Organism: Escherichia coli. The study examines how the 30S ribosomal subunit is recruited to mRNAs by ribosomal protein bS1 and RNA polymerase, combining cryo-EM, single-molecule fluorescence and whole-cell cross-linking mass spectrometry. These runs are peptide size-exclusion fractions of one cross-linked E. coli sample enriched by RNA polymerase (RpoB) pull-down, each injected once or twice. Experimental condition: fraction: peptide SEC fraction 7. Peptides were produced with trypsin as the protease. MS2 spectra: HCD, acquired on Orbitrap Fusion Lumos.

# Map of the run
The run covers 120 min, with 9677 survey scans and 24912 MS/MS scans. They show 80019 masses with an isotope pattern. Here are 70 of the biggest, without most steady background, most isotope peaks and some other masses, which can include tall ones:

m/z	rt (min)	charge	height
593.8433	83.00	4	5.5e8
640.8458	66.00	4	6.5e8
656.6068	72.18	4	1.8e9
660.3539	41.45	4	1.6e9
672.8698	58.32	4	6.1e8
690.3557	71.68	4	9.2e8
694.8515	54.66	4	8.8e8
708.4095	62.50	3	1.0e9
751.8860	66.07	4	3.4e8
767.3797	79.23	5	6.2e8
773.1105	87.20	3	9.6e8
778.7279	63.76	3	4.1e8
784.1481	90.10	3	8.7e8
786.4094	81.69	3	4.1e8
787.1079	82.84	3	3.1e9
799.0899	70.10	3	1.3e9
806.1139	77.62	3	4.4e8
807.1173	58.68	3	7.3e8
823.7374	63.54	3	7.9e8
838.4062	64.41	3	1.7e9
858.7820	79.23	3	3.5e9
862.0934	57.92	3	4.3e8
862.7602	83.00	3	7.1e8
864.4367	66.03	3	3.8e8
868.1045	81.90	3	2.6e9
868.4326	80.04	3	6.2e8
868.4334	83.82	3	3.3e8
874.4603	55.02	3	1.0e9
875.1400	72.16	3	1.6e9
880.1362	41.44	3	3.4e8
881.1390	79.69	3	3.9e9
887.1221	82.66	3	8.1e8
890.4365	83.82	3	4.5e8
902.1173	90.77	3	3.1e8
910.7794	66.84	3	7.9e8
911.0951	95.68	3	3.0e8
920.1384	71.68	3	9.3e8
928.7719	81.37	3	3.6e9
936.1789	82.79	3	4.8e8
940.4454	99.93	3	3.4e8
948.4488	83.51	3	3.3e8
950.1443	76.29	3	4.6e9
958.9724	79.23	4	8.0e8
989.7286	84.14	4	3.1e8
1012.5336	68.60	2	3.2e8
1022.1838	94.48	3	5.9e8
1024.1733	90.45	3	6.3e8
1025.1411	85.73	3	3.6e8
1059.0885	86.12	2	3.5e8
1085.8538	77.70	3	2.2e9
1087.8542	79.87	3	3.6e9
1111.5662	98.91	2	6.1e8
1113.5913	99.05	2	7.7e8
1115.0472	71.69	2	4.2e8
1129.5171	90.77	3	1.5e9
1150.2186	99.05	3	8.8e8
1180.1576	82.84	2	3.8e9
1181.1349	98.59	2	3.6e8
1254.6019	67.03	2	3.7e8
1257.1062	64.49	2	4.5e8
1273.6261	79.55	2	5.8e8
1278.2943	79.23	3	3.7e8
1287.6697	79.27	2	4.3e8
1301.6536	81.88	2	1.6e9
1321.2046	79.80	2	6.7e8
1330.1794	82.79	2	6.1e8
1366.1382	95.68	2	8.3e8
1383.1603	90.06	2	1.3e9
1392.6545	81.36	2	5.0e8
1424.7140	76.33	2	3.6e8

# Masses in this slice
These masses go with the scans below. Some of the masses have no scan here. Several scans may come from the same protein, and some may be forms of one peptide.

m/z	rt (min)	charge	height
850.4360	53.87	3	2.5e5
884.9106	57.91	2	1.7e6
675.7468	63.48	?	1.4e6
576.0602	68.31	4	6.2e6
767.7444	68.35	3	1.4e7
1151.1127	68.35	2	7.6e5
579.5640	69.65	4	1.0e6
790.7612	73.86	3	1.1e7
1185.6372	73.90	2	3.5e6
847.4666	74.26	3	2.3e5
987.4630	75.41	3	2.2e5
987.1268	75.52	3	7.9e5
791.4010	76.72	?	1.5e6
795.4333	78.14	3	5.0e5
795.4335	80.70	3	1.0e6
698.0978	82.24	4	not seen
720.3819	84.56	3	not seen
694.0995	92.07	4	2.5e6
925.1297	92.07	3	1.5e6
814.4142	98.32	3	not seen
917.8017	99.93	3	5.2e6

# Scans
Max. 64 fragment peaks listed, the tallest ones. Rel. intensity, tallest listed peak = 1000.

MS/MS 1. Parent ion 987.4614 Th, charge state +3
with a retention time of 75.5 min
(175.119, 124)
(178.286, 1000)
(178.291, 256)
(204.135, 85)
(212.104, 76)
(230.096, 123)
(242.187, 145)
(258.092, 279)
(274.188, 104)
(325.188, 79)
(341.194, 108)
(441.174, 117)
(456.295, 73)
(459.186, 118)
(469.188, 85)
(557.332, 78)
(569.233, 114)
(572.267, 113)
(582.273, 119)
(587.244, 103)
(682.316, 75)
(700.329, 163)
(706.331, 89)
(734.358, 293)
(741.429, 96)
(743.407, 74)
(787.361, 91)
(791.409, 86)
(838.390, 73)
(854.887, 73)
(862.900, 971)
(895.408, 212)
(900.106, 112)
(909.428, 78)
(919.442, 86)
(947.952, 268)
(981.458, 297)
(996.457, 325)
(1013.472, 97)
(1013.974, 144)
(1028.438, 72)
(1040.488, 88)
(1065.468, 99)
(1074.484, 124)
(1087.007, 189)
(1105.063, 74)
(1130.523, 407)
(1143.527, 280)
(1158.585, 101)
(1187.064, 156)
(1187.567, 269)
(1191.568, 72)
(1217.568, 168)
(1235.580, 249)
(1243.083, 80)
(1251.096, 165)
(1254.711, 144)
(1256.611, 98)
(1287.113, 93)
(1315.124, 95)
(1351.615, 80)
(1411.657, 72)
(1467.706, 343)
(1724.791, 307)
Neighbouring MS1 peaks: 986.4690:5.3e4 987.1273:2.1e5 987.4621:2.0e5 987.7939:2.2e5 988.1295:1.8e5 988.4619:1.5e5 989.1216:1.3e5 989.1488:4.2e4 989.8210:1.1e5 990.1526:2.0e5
Top candidate: GGTDGAQLSFMGLPC(+57.02)PNLFTGGYNYHGK selected as M+1
Est. probability: 0.99
Explained peaks:
| m/z | ion |
|---|---|
| 204.135 | y2 |
| 212.104 | int PN |
| 230.096 | int PC(+57.02)-CO |
| 258.092 | int PC(+57.02) |
| 325.188 | int PNL |
| 341.194 | y3 |
| 441.174 | b6-H2O |
| 459.186 | b6 |
| 469.188 | int PC(+57.02)PN |
| 569.233 | b7-H2O |
| 572.267 | y10²⁺ |
| 582.273 | int PC(+57.02)PNL |
| 587.244 | b7 |
| 682.316 | b8-H2O |
| 700.329 | b8 |
| 734.358 | y13²⁺ |
| 787.361 | b9 |
| 838.390 | y7 |
| 862.900 | y15²⁺ |
| 895.408 | y8 |
| 919.442 | y16²⁺ |
| 947.952 | y17²⁺ |
| 981.458 | p-NH3³⁺ |
| 996.457 | y9 |
| 1013.472 | y18²⁺ |
| 1013.974 | y18²⁺ iso1 |
| 1065.468 | b11 |
| 1087.007 | y19²⁺ |
| 1130.523 | y20²⁺ |
| 1143.527 | y10 |
| 1187.064 | y21²⁺ |
| 1187.567 | y21²⁺ iso1 |
| 1217.568 | b13-H2O |
| 1235.580 | b13 |
| 1251.096 | y22²⁺ |
| 1256.611 | y11 |
| 1315.124 | y24²⁺ |
| 1467.706 | y13 |
| 1724.791 | y15 |

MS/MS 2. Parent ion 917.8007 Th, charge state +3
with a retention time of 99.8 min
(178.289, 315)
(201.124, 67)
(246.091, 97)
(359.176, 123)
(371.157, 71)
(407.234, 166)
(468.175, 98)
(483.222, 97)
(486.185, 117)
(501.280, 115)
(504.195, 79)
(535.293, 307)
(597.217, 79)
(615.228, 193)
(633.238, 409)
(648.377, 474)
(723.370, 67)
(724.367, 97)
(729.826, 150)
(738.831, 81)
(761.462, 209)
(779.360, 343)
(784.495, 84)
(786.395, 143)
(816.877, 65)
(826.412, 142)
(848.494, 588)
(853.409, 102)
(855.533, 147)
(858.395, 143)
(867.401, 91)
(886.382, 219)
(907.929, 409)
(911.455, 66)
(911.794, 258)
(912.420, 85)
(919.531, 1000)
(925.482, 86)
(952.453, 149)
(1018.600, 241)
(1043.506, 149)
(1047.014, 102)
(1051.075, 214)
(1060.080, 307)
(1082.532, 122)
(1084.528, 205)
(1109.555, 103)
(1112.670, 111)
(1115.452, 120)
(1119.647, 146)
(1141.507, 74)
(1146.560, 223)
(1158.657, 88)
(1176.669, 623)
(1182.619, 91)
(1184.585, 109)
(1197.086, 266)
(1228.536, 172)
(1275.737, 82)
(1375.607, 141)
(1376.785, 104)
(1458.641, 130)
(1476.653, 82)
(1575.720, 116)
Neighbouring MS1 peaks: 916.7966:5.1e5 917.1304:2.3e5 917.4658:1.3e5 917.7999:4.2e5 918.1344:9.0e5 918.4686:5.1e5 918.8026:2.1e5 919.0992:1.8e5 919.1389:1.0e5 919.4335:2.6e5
Top candidate: EASTDEPGVNDLFTVGTVASILQM(+15.99)LK
Est. probability: 0.99
Explained peaks:
| m/z | ion |
|---|---|
| 201.124 | int TV |
| 371.157 | b4-H2O |
| 407.234 | y3 |
| 483.222 | int PGVND |
| 486.185 | b5-H2O |
| 504.195 | b5 |
| 535.293 | y4 |
| 615.228 | b6-H2O |
| 633.238 | b6 |
| 648.377 | y5 |
| 761.462 | y6 |
| 784.495 | y7-CH4SO |
| 848.494 | y7 |
| 855.533 | y8-CH4SO |
| 886.382 | b9 |
| 911.794 | p-H2O³⁺ |
| 919.531 | y8 |
| 1018.600 | y9 |
| 1051.075 | y20-H2O²⁺ |
| 1060.080 | y20²⁺ |
| 1112.670 | y11-CH4SO |
| 1115.452 | b11 |
| 1119.647 | y10 |
| 1158.657 | y11-H2O |
| 1176.669 | y11 |
| 1228.536 | b12 |
| 1275.737 | y12 |
| 1375.607 | b13 |
| 1376.785 | y13 |
| 1458.641 | b14-H2O |
| 1476.653 | b14 |
| 1575.720 | b15 |

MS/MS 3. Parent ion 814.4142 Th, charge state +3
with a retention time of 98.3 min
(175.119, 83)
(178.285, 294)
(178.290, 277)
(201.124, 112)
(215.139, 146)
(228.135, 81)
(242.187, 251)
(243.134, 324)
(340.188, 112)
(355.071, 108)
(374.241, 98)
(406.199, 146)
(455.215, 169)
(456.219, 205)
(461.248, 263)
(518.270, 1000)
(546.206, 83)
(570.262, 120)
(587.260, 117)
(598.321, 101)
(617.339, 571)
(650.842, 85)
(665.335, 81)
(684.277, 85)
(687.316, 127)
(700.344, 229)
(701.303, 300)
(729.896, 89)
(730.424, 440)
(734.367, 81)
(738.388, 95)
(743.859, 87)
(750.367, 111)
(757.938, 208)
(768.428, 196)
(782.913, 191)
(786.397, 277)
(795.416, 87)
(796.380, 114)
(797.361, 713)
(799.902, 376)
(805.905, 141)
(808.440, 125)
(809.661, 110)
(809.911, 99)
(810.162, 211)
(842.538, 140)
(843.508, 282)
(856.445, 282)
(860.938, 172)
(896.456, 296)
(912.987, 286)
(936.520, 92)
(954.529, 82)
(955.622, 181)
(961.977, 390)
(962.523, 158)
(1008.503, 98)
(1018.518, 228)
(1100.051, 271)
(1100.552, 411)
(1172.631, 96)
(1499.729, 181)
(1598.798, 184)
Top candidate: LEYLMAMMESEIDLLQVEKR
Est. probability: 0.90
Explained peaks:
| m/z | ion |
|---|---|
| 175.119 | y1 |
| 215.139 | a2 |
| 243.134 | b2 |
| 406.199 | b3 |
| 729.896 | y12²⁺ |
| 795.416 | y13²⁺ |
| 860.938 | y14²⁺ |
| 896.456 | y15²⁺ |
| 961.977 | y16²⁺ |
| 1018.518 | y17²⁺ |
| 1100.051 | y18²⁺ |
| 1100.552 | y18²⁺ iso1 |
Likely co-fragmented peptide: VALQDAGLSVSDIDDVILVGGQTR, 3+, precursor 814.44. Ions: y4 461.248, y5 518.270, b6 598.321, y6 617.339, y7 730.424, b8 768.428, y8 843.508, b10 954.529, y11 1172.631, b15 1499.729, b16 1598.798

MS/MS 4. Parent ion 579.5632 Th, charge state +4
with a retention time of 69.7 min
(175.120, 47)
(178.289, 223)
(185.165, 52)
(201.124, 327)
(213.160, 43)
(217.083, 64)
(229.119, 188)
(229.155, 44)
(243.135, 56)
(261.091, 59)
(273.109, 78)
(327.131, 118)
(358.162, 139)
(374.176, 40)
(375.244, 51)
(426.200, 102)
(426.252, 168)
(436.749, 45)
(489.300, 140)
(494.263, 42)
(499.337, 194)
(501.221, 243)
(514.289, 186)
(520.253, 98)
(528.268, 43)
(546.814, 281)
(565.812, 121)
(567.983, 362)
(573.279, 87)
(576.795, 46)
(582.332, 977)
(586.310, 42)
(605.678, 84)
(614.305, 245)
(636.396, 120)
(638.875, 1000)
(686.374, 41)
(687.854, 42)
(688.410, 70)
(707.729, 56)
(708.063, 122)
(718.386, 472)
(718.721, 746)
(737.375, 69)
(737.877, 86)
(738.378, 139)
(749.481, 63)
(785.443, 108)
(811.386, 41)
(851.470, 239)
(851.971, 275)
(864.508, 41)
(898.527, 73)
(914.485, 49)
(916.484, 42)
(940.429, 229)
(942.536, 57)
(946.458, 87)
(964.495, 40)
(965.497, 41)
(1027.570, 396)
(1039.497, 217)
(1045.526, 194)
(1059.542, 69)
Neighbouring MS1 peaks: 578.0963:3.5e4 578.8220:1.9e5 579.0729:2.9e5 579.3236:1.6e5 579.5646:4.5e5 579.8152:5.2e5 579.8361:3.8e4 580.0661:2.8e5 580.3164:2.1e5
Top candidate: DLEE(+14.02)IPDNVIADLDIHPVKR
Est. probability: 0.85
Other candidates: DLE(+14.02)EIPDNVIADLDIHPVKR - 0.05
The peaks do not settle the modification site.
Explained peaks, taking the likeliest candidate:
| m/z | ion |
|---|---|
| 175.120 | y1 |
| 185.165 | int VI-CO |
| 201.124 | a2 |
| 213.160 | int VI |
| 229.119 | b2 |
| 243.135 | int LE |
| 273.109 | int EE(+14.02) |
| 327.131 | int PDN |
| 358.162 | b3 |
| 375.244 | y6²⁺ |
| 426.200 | int PDNV |
| 426.252 | y11³⁺ |
| 489.300 | y8²⁺ |
| 499.337 | y4 |
| 501.221 | b4 |
| 546.814 | y9²⁺ |
| 567.983 | y15³⁺ |
| 582.332 | y10²⁺ |
| 586.310 | a5 |
| 605.678 | y16³⁺ |
| 614.305 | b5 |
| 636.396 | y5 |
| 638.875 | y11²⁺ |
| 688.410 | y12²⁺ |
| 749.481 | y6 |
| 851.470 | y15²⁺ |
| 851.971 | y15²⁺ iso1 |
| 864.508 | y7 |
| 940.429 | b8 |
| 1039.497 | b9 |

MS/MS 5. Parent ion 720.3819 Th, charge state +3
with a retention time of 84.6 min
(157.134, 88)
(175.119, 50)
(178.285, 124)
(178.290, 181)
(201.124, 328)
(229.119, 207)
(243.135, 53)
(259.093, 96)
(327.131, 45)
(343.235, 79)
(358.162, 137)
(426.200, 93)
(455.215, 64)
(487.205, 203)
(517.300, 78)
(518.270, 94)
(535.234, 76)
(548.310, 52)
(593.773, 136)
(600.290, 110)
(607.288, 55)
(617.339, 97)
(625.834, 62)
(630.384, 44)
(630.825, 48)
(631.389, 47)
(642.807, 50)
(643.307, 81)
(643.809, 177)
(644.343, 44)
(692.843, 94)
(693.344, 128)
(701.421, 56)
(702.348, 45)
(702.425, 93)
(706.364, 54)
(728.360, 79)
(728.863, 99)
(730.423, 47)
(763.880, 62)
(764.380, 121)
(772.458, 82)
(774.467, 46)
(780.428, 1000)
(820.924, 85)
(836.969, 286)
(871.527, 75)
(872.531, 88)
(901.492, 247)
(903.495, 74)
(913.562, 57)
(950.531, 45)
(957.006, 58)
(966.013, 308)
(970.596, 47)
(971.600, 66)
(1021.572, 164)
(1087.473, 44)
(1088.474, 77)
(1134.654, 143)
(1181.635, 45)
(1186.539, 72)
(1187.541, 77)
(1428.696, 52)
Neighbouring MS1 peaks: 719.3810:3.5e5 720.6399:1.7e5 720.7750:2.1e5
Top candidate: none found

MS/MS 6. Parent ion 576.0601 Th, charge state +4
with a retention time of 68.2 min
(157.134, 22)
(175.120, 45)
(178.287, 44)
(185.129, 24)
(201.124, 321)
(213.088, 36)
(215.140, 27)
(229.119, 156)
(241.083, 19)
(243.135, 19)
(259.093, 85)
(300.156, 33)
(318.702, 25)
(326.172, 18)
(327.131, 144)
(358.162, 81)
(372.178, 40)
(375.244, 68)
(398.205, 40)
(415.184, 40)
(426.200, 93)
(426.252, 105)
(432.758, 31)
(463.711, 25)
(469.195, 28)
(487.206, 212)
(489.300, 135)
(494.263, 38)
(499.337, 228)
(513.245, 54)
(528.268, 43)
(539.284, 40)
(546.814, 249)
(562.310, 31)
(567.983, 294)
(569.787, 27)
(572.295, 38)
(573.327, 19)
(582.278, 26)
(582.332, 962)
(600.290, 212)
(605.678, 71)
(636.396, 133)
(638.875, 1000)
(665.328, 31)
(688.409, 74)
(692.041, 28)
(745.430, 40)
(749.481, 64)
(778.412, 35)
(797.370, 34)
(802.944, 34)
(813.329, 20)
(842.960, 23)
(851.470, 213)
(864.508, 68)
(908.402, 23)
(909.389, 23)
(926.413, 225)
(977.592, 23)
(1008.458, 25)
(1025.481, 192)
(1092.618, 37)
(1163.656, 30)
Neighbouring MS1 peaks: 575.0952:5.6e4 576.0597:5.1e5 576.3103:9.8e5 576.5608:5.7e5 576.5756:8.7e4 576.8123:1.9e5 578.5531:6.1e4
Against scan 4, the neutral mass is about 14.01 Da lighter. Recurring here: that scan's y9²⁺, y10²⁺, y11²⁺, y11³⁺, y12²⁺, y15²⁺, y15³⁺ and y16³⁺. Moved by the same mass: that scan's b4 to 487.206, b5 to 600.290, b8 to 926.413, b9 to 1025.481.
Top candidate: DLEEIPDNVIADLDIHPVKR
Est. probability: 0.99
Explained peaks:
| m/z | ion |
|---|---|
| 157.134 | int IA-CO |
| 175.120 | y1 |
| 185.129 | int IA |
| 201.124 | a2 |
| 213.088 | int PD |
| 215.140 | int LE-CO |
| 229.119 | b2 |
| 241.083 | int EE-H2O |
| 243.135 | int LE |
| 259.093 | int EE |
| 300.156 | int IAD |
| 318.702 | y5²⁺ |
| 326.172 | int IPD |
| 327.131 | int PDN |
| 358.162 | b3 |
| 372.178 | int LEE |
| 375.244 | y6²⁺ |
| 415.184 | int ADLD |
| 426.200 | int PDNV |
| 426.252 | y11³⁺ |
| 432.758 | y7²⁺ |
| 469.195 | b4-H2O |
| 487.206 | b4 |
| 489.300 | y8²⁺ |
| 499.337 | y4 |
| 539.284 | int PDNVI |
| 546.814 | y9²⁺ |
| 567.983 | y15³⁺ |
| 572.295 | a5 |
| 573.327 | y10-H2O²⁺ |
| 582.278 | b5-H2O |
| 582.332 | y10²⁺ |
| 600.290 | b5 |
| 605.678 | y16³⁺ |
| 636.396 | y5 |
| 638.875 | y11²⁺ |
| 688.409 | y12²⁺ |
| 745.430 | y13²⁺ |
| 749.481 | y6 |
| 802.944 | y14²⁺ |
| 842.960 | y15-NH3²⁺ |
| 851.470 | y15²⁺ |
| 864.508 | y7 |
| 908.402 | b8-H2O |
| 909.389 | b8-NH3 |
| 926.413 | b8 |
| 977.592 | y8 |
| 1008.458 | b9-NH3 |
| 1025.481 | b9 |
| 1092.618 | y9 |
| 1163.656 | y10 |

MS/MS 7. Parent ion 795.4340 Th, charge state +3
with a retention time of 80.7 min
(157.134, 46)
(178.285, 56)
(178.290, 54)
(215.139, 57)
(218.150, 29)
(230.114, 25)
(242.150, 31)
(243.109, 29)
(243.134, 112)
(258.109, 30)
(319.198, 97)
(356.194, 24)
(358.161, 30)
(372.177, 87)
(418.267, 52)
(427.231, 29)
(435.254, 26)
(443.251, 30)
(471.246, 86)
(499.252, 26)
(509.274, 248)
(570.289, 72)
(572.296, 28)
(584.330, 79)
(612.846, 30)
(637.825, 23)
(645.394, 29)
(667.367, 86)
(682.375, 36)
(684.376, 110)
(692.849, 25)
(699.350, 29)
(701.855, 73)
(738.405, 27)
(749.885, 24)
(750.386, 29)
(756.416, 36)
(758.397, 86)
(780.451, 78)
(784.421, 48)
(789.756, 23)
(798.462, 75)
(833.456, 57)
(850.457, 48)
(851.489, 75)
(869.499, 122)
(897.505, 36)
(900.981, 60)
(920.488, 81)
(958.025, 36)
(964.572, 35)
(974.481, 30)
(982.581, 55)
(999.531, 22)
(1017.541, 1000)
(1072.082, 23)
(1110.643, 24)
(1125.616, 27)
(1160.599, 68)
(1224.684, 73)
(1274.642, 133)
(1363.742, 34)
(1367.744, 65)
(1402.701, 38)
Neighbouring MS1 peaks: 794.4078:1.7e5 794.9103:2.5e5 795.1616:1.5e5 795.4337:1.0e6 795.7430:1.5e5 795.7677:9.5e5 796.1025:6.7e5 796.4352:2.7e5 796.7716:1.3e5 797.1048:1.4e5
Top candidate: IEEVLTLALQNE(+14.02)PSGMQVVTAK
Est. probability: 0.90
Explained peaks:
| m/z | ion |
|---|---|
| 215.139 | a2 |
| 218.150 | y2 |
| 230.114 | int NE(+14.02)-CO |
| 242.150 | int LQ |
| 243.109 | int QN |
| 243.134 | b2 |
| 258.109 | int NE(+14.02) |
| 319.198 | y3 |
| 356.194 | int LQN |
| 358.161 | int EEV |
| 372.177 | b3 |
| 418.267 | y4 |
| 427.231 | int ALQN |
| 443.251 | a4 |
| 471.246 | b4 |
| 499.252 | int LQNE(+14.02) |
| 509.274 | y10²⁺ |
| 572.296 | y11-NH3²⁺ |
| 584.330 | b5 |
| 637.825 | y12²⁺ |
| 645.394 | y6 |
| 667.367 | b6-H2O |
| 692.849 | y13-H2O²⁺ |
| 701.855 | y13²⁺ |
| 749.885 | y14-NH3²⁺ |
| 750.386 | y14-NH3²⁺ iso1 |
| 758.397 | y14²⁺ |
| 780.451 | b7-H2O |
| 789.756 | p-NH3³⁺ |
| 798.462 | b7 |
| 833.456 | y8 |
| 850.457 | y16²⁺ |
| 851.489 | b8-H2O |
| 869.499 | b8 |
| 900.981 | y17²⁺ |
| 920.488 | y9 |
| 964.572 | b9-H2O |
| 982.581 | b9 |
| 999.531 | y10-H2O |
| 1017.541 | y10 |
| 1110.643 | b10 |
| 1160.599 | y11 |
| 1224.684 | b11 |
| 1274.642 | y12 |
| 1367.744 | b12 |
| 1402.701 | y13 |

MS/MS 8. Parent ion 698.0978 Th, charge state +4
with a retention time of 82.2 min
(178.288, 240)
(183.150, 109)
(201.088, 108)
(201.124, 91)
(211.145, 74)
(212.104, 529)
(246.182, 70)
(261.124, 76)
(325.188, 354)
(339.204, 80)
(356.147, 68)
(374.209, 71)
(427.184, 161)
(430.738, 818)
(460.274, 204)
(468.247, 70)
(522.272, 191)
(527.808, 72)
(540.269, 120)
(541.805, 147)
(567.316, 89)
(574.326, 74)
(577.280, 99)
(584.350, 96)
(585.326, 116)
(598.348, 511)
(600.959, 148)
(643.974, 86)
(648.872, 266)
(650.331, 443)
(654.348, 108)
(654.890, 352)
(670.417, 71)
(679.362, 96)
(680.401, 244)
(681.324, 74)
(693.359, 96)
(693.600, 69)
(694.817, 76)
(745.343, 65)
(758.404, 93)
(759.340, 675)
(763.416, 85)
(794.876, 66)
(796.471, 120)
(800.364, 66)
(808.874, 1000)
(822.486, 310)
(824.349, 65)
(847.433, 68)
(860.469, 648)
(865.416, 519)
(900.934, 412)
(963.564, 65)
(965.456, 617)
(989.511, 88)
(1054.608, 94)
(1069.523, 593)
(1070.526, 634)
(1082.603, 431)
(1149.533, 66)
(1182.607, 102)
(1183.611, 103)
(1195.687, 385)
Top candidate: DHLLDELDHNWEVLAEPIQTVM(+15.99)R
Est. probability: 0.90
Explained peaks:
| m/z | ion |
|---|---|
| 183.150 | int PI-CO |
| 201.088 | int AE |
| 201.124 | int TV |
| 211.145 | int PI |
| 339.204 | int PIQ |
| 430.738 | y7²⁺ |
| 468.247 | int EPIQ |
| 522.272 | y4 |
| 577.280 | b14³⁺ |
| 600.959 | b15³⁺ |
| 643.974 | b16³⁺ |
| 650.331 | y5 |
| 693.600 | p-H2O⁴⁺ |
| 694.817 | b11²⁺ |
| 759.340 | b12²⁺ |
| 763.416 | y6 |
| 796.471 | y7-CH4SO |
| 800.364 | b13-NH3²⁺ |
| 808.874 | b13²⁺ |
| 860.469 | y7 |
| 865.416 | b14²⁺ |
| 900.934 | b15²⁺ |
| 965.456 | b16²⁺ |
| 989.511 | y8 |
| 1070.526 | b18²⁺ |

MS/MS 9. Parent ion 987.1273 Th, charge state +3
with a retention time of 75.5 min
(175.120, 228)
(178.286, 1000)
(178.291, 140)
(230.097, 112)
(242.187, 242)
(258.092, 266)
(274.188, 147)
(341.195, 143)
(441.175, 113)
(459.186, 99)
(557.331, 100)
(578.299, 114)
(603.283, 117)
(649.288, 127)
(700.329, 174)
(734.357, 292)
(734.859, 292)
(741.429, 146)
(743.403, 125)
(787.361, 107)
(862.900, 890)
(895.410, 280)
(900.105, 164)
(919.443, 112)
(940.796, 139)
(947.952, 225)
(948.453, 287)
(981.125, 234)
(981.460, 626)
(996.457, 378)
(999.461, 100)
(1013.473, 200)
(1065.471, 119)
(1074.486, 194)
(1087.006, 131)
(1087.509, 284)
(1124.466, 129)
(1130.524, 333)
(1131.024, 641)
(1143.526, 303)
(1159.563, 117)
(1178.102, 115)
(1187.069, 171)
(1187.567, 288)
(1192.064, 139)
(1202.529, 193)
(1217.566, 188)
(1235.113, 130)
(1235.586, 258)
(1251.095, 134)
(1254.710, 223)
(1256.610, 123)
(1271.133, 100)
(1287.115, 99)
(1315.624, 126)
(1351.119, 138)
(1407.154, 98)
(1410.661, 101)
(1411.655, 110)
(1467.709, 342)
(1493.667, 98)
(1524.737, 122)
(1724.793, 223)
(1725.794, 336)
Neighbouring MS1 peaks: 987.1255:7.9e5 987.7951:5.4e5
Top candidate: GGTDGAQLSFMGLPC(+57.02)PNLFTGGYNYHGK
Est. probability: 0.99
Explained peaks:
| m/z | ion |
|---|---|
| 230.097 | int PC(+57.02)-CO |
| 258.092 | int PC(+57.02) |
| 341.195 | y3 |
| 441.175 | b6-H2O |
| 459.186 | b6 |
| 700.329 | b8 |
| 734.357 | y13²⁺ |
| 734.859 | y13²⁺ iso1 |
| 787.361 | b9 |
| 862.900 | y15²⁺ |
| 895.410 | y8 |
| 919.443 | y16²⁺ |
| 947.952 | y17²⁺ |
| 948.453 | y17²⁺ iso1 |
| 981.125 | p-H2O³⁺ |
| 981.460 | p-H2O³⁺ iso1 |
| 996.457 | y9 |
| 1013.473 | y18²⁺ |
| 1065.471 | b11 |
| 1087.006 | y19²⁺ |
| 1087.509 | y19²⁺ iso1 |
| 1130.524 | y20²⁺ |
| 1131.024 | y20²⁺ iso1 |
| 1143.526 | y10 |
| 1187.069 | y21²⁺ |
| 1187.567 | y21²⁺ iso1 |
| 1217.566 | b13-H2O |
| 1235.586 | b13 |
| 1251.095 | y22²⁺ |
| 1256.610 | y11 |
| 1467.709 | y13 |
| 1724.793 | y15 |
| 1725.794 | y15 iso1 |

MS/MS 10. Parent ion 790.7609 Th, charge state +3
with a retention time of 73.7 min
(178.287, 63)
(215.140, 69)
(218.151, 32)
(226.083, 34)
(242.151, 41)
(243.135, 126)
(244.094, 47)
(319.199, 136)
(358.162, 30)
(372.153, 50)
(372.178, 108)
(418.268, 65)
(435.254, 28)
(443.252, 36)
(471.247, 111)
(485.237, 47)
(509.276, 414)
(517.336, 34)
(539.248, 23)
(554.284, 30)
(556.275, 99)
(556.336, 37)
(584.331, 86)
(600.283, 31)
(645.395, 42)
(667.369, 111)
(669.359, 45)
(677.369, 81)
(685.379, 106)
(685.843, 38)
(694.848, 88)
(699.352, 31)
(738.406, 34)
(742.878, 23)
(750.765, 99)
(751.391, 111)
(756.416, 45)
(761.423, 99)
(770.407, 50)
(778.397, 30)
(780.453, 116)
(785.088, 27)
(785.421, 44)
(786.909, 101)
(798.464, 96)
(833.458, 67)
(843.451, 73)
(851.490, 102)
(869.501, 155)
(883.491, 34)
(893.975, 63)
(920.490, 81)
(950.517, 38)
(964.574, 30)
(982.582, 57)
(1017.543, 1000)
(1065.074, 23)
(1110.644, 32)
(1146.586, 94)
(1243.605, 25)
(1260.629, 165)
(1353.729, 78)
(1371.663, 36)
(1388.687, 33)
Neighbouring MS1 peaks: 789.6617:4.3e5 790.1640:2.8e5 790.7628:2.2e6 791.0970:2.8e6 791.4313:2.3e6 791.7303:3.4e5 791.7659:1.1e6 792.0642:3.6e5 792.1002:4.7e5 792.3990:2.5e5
Relative to scan 7, the neutral mass is about 14.02 Da lighter. Shared peaks include scan 7's y2, y3, y4, y6, y8, y9, y10 and y10²⁺. Moved by the same mass, divided by the ion's charge: scan 7's b12 to 1353.729, y11 to 1146.586, y12 to 1260.629, y13 to 1388.687, y13²⁺ to 694.848.
Top candidate: IEEVLTLALQNEPSGMQVVTAK
Est. probability: 0.99
Explained peaks:
| m/z | ion |
|---|---|
| 215.140 | a2 |
| 218.151 | y2 |
| 226.083 | int NE-H2O |
| 242.151 | int LQ |
| 243.135 | b2 |
| 244.094 | int NE |
| 319.199 | y3 |
| 358.162 | int EEV |
| 372.153 | int QNE |
| 372.178 | b3 |
| 418.268 | y4 |
| 443.252 | a4 |
| 471.247 | b4 |
| 485.237 | int LQNE |
| 509.276 | y10²⁺ |
| 517.336 | y5 |
| 556.336 | a5 |
| 584.331 | b5 |
| 600.283 | int PSGMQV |
| 645.395 | y6 |
| 667.369 | b6-H2O |
| 685.379 | b6 |
| 685.843 | y13-H2O²⁺ |
| 694.848 | y13²⁺ |
| 742.878 | y14-NH3²⁺ |
| 751.391 | y14²⁺ |
| 778.397 | y15-NH3²⁺ |
| 780.453 | b7-H2O |
| 785.088 | p-NH3³⁺ |
| 785.421 | p-NH3³⁺ iso1 |
| 786.909 | y15²⁺ |
| 798.464 | b7 |
| 833.458 | y8 |
| 843.451 | y16²⁺ |
| 851.490 | b8-H2O |
| 869.501 | b8 |
| 893.975 | y17²⁺ |
| 920.490 | y9 |
| 950.517 | y18²⁺ |
| 964.574 | b9-H2O |
| 982.582 | b9 |
| 1017.543 | y10 |
| 1110.644 | b10 |
| 1146.586 | y11 |
| 1243.605 | y12-NH3 |
| 1260.629 | y12 |
| 1353.729 | b12 |
| 1371.663 | y13-NH3 |
| 1388.687 | y13 |

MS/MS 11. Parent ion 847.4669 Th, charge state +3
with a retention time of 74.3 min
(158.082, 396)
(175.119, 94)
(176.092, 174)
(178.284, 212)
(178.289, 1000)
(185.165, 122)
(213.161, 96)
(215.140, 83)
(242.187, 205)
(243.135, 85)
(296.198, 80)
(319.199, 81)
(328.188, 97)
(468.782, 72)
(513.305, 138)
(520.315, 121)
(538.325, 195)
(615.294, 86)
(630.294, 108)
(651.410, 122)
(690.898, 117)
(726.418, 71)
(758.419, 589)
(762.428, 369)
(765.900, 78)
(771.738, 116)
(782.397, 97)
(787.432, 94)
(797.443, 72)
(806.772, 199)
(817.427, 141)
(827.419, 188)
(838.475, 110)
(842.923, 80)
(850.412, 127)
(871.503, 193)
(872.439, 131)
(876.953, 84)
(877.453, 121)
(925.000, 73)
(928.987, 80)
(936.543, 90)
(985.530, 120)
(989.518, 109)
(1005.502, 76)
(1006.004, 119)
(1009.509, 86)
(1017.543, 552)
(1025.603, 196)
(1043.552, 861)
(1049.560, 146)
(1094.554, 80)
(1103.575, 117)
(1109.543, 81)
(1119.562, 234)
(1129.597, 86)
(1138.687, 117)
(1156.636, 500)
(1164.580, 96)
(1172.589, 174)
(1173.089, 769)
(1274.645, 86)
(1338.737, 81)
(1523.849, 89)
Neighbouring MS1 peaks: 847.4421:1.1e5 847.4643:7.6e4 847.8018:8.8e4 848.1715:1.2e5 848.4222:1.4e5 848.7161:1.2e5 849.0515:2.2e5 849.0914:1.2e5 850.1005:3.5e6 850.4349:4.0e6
Top candidate: RIEEVLTLALQNE(+14.02)PSGMQVVTAK
Est. probability: 0.40
Explained peaks:
| m/z | ion |
|---|---|
| 319.199 | y3 |
| 468.782 | b8-H2O²⁺ |
| 513.305 | b9²⁺ |
| 690.898 | b12²⁺ |
| 758.419 | y7-H2O |
| 762.428 | b13²⁺ |
| 1017.543 | y10 |
| 1025.603 | b9 |
| 1138.687 | b10 |
| 1274.645 | y12 |
| 1523.849 | b13 |

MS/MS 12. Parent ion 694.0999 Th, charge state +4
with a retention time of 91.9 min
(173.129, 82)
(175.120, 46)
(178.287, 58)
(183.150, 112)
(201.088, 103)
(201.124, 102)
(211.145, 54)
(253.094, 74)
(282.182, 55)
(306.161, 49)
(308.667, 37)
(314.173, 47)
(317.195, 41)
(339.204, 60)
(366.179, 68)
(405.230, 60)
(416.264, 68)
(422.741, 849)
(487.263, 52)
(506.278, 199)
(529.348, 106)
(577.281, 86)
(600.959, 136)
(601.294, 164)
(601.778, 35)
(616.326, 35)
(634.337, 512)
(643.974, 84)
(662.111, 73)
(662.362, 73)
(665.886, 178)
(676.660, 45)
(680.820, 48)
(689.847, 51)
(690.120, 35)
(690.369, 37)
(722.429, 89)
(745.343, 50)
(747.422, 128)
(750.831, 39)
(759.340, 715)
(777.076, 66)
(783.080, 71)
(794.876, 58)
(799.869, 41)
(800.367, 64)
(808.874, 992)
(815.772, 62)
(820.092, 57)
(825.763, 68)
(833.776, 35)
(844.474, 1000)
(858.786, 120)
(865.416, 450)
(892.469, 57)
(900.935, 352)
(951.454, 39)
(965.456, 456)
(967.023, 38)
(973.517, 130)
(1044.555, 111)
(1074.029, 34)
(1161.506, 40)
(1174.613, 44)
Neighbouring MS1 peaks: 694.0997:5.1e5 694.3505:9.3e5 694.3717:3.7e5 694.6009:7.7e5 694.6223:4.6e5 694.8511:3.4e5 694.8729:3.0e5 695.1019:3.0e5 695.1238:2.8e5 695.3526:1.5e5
Relative to scan 8, this peptide measures about 15.99 Da lighter. Recurring here: scan 8's b12²⁺, b13²⁺, b14²⁺, b14³⁺, b15²⁺, b15³⁺, b16²⁺ and b16³⁺. Moved by the same mass, divided by the ion's charge: scan 8's y4 to 506.278, y5 to 634.337, y6 to 747.422, y7 to 844.474, y7²⁺ to 422.741.
Top candidate: DHLLDELDHNWEVLAEPIQTVMR
Est. probability: 0.99
Explained peaks:
| m/z | ion |
|---|---|
| 173.129 | int TV-CO |
| 175.120 | y1 |
| 183.150 | int PI-CO |
| 201.088 | int AE |
| 201.124 | int TV |
| 211.145 | int PI |
| 253.094 | b2 |
| 306.161 | y2 |
| 308.667 | y5-H2O²⁺ |
| 314.173 | int LAE |
| 339.204 | int PIQ |
| 366.179 | b3 |
| 405.230 | y3 |
| 422.741 | y7²⁺ |
| 487.263 | y8²⁺ |
| 506.278 | y4 |
| 577.281 | b14³⁺ |
| 600.959 | b15³⁺ |
| 601.294 | b15³⁺ iso1 |
| 601.778 | b10²⁺ |
| 616.326 | y5-H2O |
| 634.337 | y5 |
| 643.974 | b16³⁺ |
| 689.847 | p-NH3⁴⁺ |
| 747.422 | y6 |
| 750.831 | b12-NH3²⁺ |
| 759.340 | b12²⁺ |
| 799.869 | b13-H2O²⁺ |
| 800.367 | b13-NH3²⁺ |
| 808.874 | b13²⁺ |
| 844.474 | y7 |
| 865.416 | b14²⁺ |
| 900.935 | b15²⁺ |
| 951.454 | b8 |
| 965.456 | b16²⁺ |
| 973.517 | y8 |
| 1044.555 | y9 |

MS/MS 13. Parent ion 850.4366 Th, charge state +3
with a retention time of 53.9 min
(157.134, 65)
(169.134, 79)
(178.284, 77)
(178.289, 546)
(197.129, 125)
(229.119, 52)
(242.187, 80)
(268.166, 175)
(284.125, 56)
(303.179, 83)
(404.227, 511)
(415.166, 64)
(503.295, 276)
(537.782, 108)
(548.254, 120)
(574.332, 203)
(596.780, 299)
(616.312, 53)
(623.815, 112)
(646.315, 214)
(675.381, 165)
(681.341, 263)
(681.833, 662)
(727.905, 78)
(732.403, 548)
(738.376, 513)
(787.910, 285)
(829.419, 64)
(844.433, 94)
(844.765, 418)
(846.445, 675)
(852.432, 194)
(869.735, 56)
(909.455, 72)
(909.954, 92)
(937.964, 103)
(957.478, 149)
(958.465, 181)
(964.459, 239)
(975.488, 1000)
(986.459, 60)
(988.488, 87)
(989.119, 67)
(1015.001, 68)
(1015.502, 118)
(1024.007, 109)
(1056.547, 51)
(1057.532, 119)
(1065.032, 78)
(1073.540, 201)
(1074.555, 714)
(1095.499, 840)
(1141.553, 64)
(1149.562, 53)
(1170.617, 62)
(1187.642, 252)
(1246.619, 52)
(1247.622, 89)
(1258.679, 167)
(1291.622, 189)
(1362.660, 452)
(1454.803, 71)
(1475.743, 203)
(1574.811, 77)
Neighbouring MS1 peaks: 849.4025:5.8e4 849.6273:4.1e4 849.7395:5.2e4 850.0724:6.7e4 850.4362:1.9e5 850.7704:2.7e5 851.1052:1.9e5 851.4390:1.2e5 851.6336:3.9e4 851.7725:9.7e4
Top candidate: LIEHGMPGEMPVAIVENGTAVTQR
Est. probability: 0.99
Explained peaks:
| m/z | ion |
|---|---|
| 169.134 | int PV-CO |
| 197.129 | int PV |
| 229.119 | int VE |
| 268.166 | int PVA |
| 284.125 | int PGE |
| 303.179 | y2 |
| 404.227 | y3 |
| 415.166 | int MPGE |
| 503.295 | y4 |
| 537.782 | y10²⁺ |
| 548.254 | b10²⁺ |
| 574.332 | y5 |
| 596.780 | b11²⁺ |
| 646.315 | b12²⁺ |
| 675.381 | y6 |
| 681.341 | b6 |
| 681.833 | b13²⁺ |
| 727.905 | y14²⁺ |
| 732.403 | y7 |
| 738.376 | b14²⁺ |
| 787.910 | b15²⁺ |
| 829.419 | y8-NH3 |
| 844.433 | p-H2O³⁺ |
| 844.765 | p-NH3³⁺ |
| 846.445 | y8 |
| 852.432 | b16²⁺ |
| 909.455 | b17²⁺ |
| 909.954 | b17²⁺ iso1 |
| 937.964 | b18²⁺ |
| 957.478 | y9-H2O |
| 958.465 | y9-NH3 |
| 964.459 | b9 |
| 975.488 | y9 |
| 988.488 | b19²⁺ |
| 1015.001 | b20-H2O²⁺ |
| 1015.502 | b20-NH3²⁺ |
| 1024.007 | b20²⁺ |
| 1056.547 | y10-H2O |
| 1057.532 | y10-NH3 |
| 1065.032 | b21-NH3²⁺ |
| 1073.540 | b21²⁺ |
| 1074.555 | y10 |
| 1095.499 | b10 |
| 1170.617 | y11-NH3 |
| 1187.642 | y11 |
| 1258.679 | y12 |
| 1291.622 | b12 |
| 1362.660 | b13 |
| 1454.803 | y14 |
| 1475.743 | b14 |
| 1574.811 | b15 |

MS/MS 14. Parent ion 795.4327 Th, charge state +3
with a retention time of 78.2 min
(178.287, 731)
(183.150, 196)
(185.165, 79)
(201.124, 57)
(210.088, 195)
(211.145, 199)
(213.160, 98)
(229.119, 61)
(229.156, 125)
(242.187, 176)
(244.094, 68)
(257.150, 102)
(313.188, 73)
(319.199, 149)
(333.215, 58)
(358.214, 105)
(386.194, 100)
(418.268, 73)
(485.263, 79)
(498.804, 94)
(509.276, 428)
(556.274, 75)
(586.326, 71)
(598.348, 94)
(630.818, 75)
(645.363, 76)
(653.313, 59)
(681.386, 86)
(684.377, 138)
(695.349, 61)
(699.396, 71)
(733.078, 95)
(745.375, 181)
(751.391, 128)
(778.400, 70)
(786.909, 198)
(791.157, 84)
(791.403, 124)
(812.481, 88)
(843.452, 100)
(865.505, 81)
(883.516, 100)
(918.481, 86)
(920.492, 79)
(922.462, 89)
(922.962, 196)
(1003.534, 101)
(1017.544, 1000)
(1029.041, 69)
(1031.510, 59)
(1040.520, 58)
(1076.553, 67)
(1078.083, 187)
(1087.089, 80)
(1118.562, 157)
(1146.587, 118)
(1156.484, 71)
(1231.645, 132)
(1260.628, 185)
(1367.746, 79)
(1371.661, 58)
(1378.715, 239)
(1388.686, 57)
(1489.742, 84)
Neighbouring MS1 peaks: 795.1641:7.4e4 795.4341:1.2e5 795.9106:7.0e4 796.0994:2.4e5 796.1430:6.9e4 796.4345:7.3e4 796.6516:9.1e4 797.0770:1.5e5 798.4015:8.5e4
Same precursor as scan 7, but 3 min earlier. A modification may sit on another residue here, which would move the fragments between the two sites. The peaks in common include scan 7's b12, y3, y4, y9, y10 and y10²⁺.
Top candidate: IE(+14.02)EVLTLALQNEPSGMQVVTAK
Est. probability: 0.85
Explained peaks:
| m/z | ion |
|---|---|
| 185.165 | int VL-CO |
| 201.124 | y2-NH3 |
| 213.160 | int VL |
| 229.119 | int EV |
| 229.156 | a2 |
| 244.094 | int NE |
| 257.150 | b2 |
| 313.188 | int ALQ |
| 319.199 | y3 |
| 386.194 | b3 |
| 418.268 | y4 |
| 485.263 | b4 |
| 509.276 | y10²⁺ |
| 598.348 | b5 |
| 630.818 | y12²⁺ |
| 681.386 | b6-H2O |
| 699.396 | b6 |
| 751.391 | y14²⁺ |
| 778.400 | y15-NH3²⁺ |
| 786.909 | y15²⁺ |
| 812.481 | b7 |
| 843.452 | y16²⁺ |
| 865.505 | b8-H2O |
| 883.516 | b8 |
| 920.492 | y9 |
| 1017.544 | y10 |
| 1146.587 | y11 |
| 1260.628 | y12 |
| 1367.746 | b12 |
| 1371.661 | y13-NH3 |
| 1388.686 | y13 |

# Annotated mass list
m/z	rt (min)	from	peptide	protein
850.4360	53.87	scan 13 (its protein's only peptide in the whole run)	LIEHGMPGEMPVAIVENGTAVTQR	cysG (rests on one peptide)
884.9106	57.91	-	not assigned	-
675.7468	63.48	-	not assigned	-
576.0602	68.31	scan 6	DLEEIPDNVIADLDIHPVKR	lon
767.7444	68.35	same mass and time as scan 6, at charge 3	DLEEIPDNVIADLDIHPVKR	lon
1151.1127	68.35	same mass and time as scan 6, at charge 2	DLEEIPDNVIADLDIHPVKR	lon
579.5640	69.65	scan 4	DLEE(+14.02)IPDNVIADLDIHPVKR (site uncertain)	lon
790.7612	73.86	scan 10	IEEVLTLALQNEPSGMQVVTAK	lon
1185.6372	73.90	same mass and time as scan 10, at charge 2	IEEVLTLALQNEPSGMQVVTAK	lon
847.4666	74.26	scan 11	RIEEVLTLALQNE(+14.02)PSGMQVVTAK (only a guess)	lon, if the peptide is right
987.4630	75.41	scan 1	GGTDGAQLSFMGLPC(+57.02)PNLFTGGYNYHGK selected as M+1	pepT
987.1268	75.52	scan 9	GGTDGAQLSFMGLPC(+57.02)PNLFTGGYNYHGK	pepT
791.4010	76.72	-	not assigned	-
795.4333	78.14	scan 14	IE(+14.02)EVLTLALQNEPSGMQVVTAK	lon
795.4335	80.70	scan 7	IEEVLTLALQNE(+14.02)PSGMQVVTAK	lon
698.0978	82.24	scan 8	DHLLDELDHNWEVLAEPIQTVM(+15.99)R	purB
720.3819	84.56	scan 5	not assigned	-
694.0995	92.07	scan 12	DHLLDELDHNWEVLAEPIQTVMR	purB
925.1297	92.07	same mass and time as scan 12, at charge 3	DHLLDELDHNWEVLAEPIQTVMR	purB
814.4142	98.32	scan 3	LEYLMAMMESEIDLLQVEKR	lon
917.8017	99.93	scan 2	EASTDEPGVNDLFTVGTVASILQM(+15.99)LK	lon

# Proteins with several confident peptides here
- Scans 2, 3, 4, 6, 7, 10 and 14: 4 peptides of Lon protease (lon, P0A9M0). These scans cover residues 57-82, 193-212 and 743-784 of its 784 residues. Scan 11 may belong here too.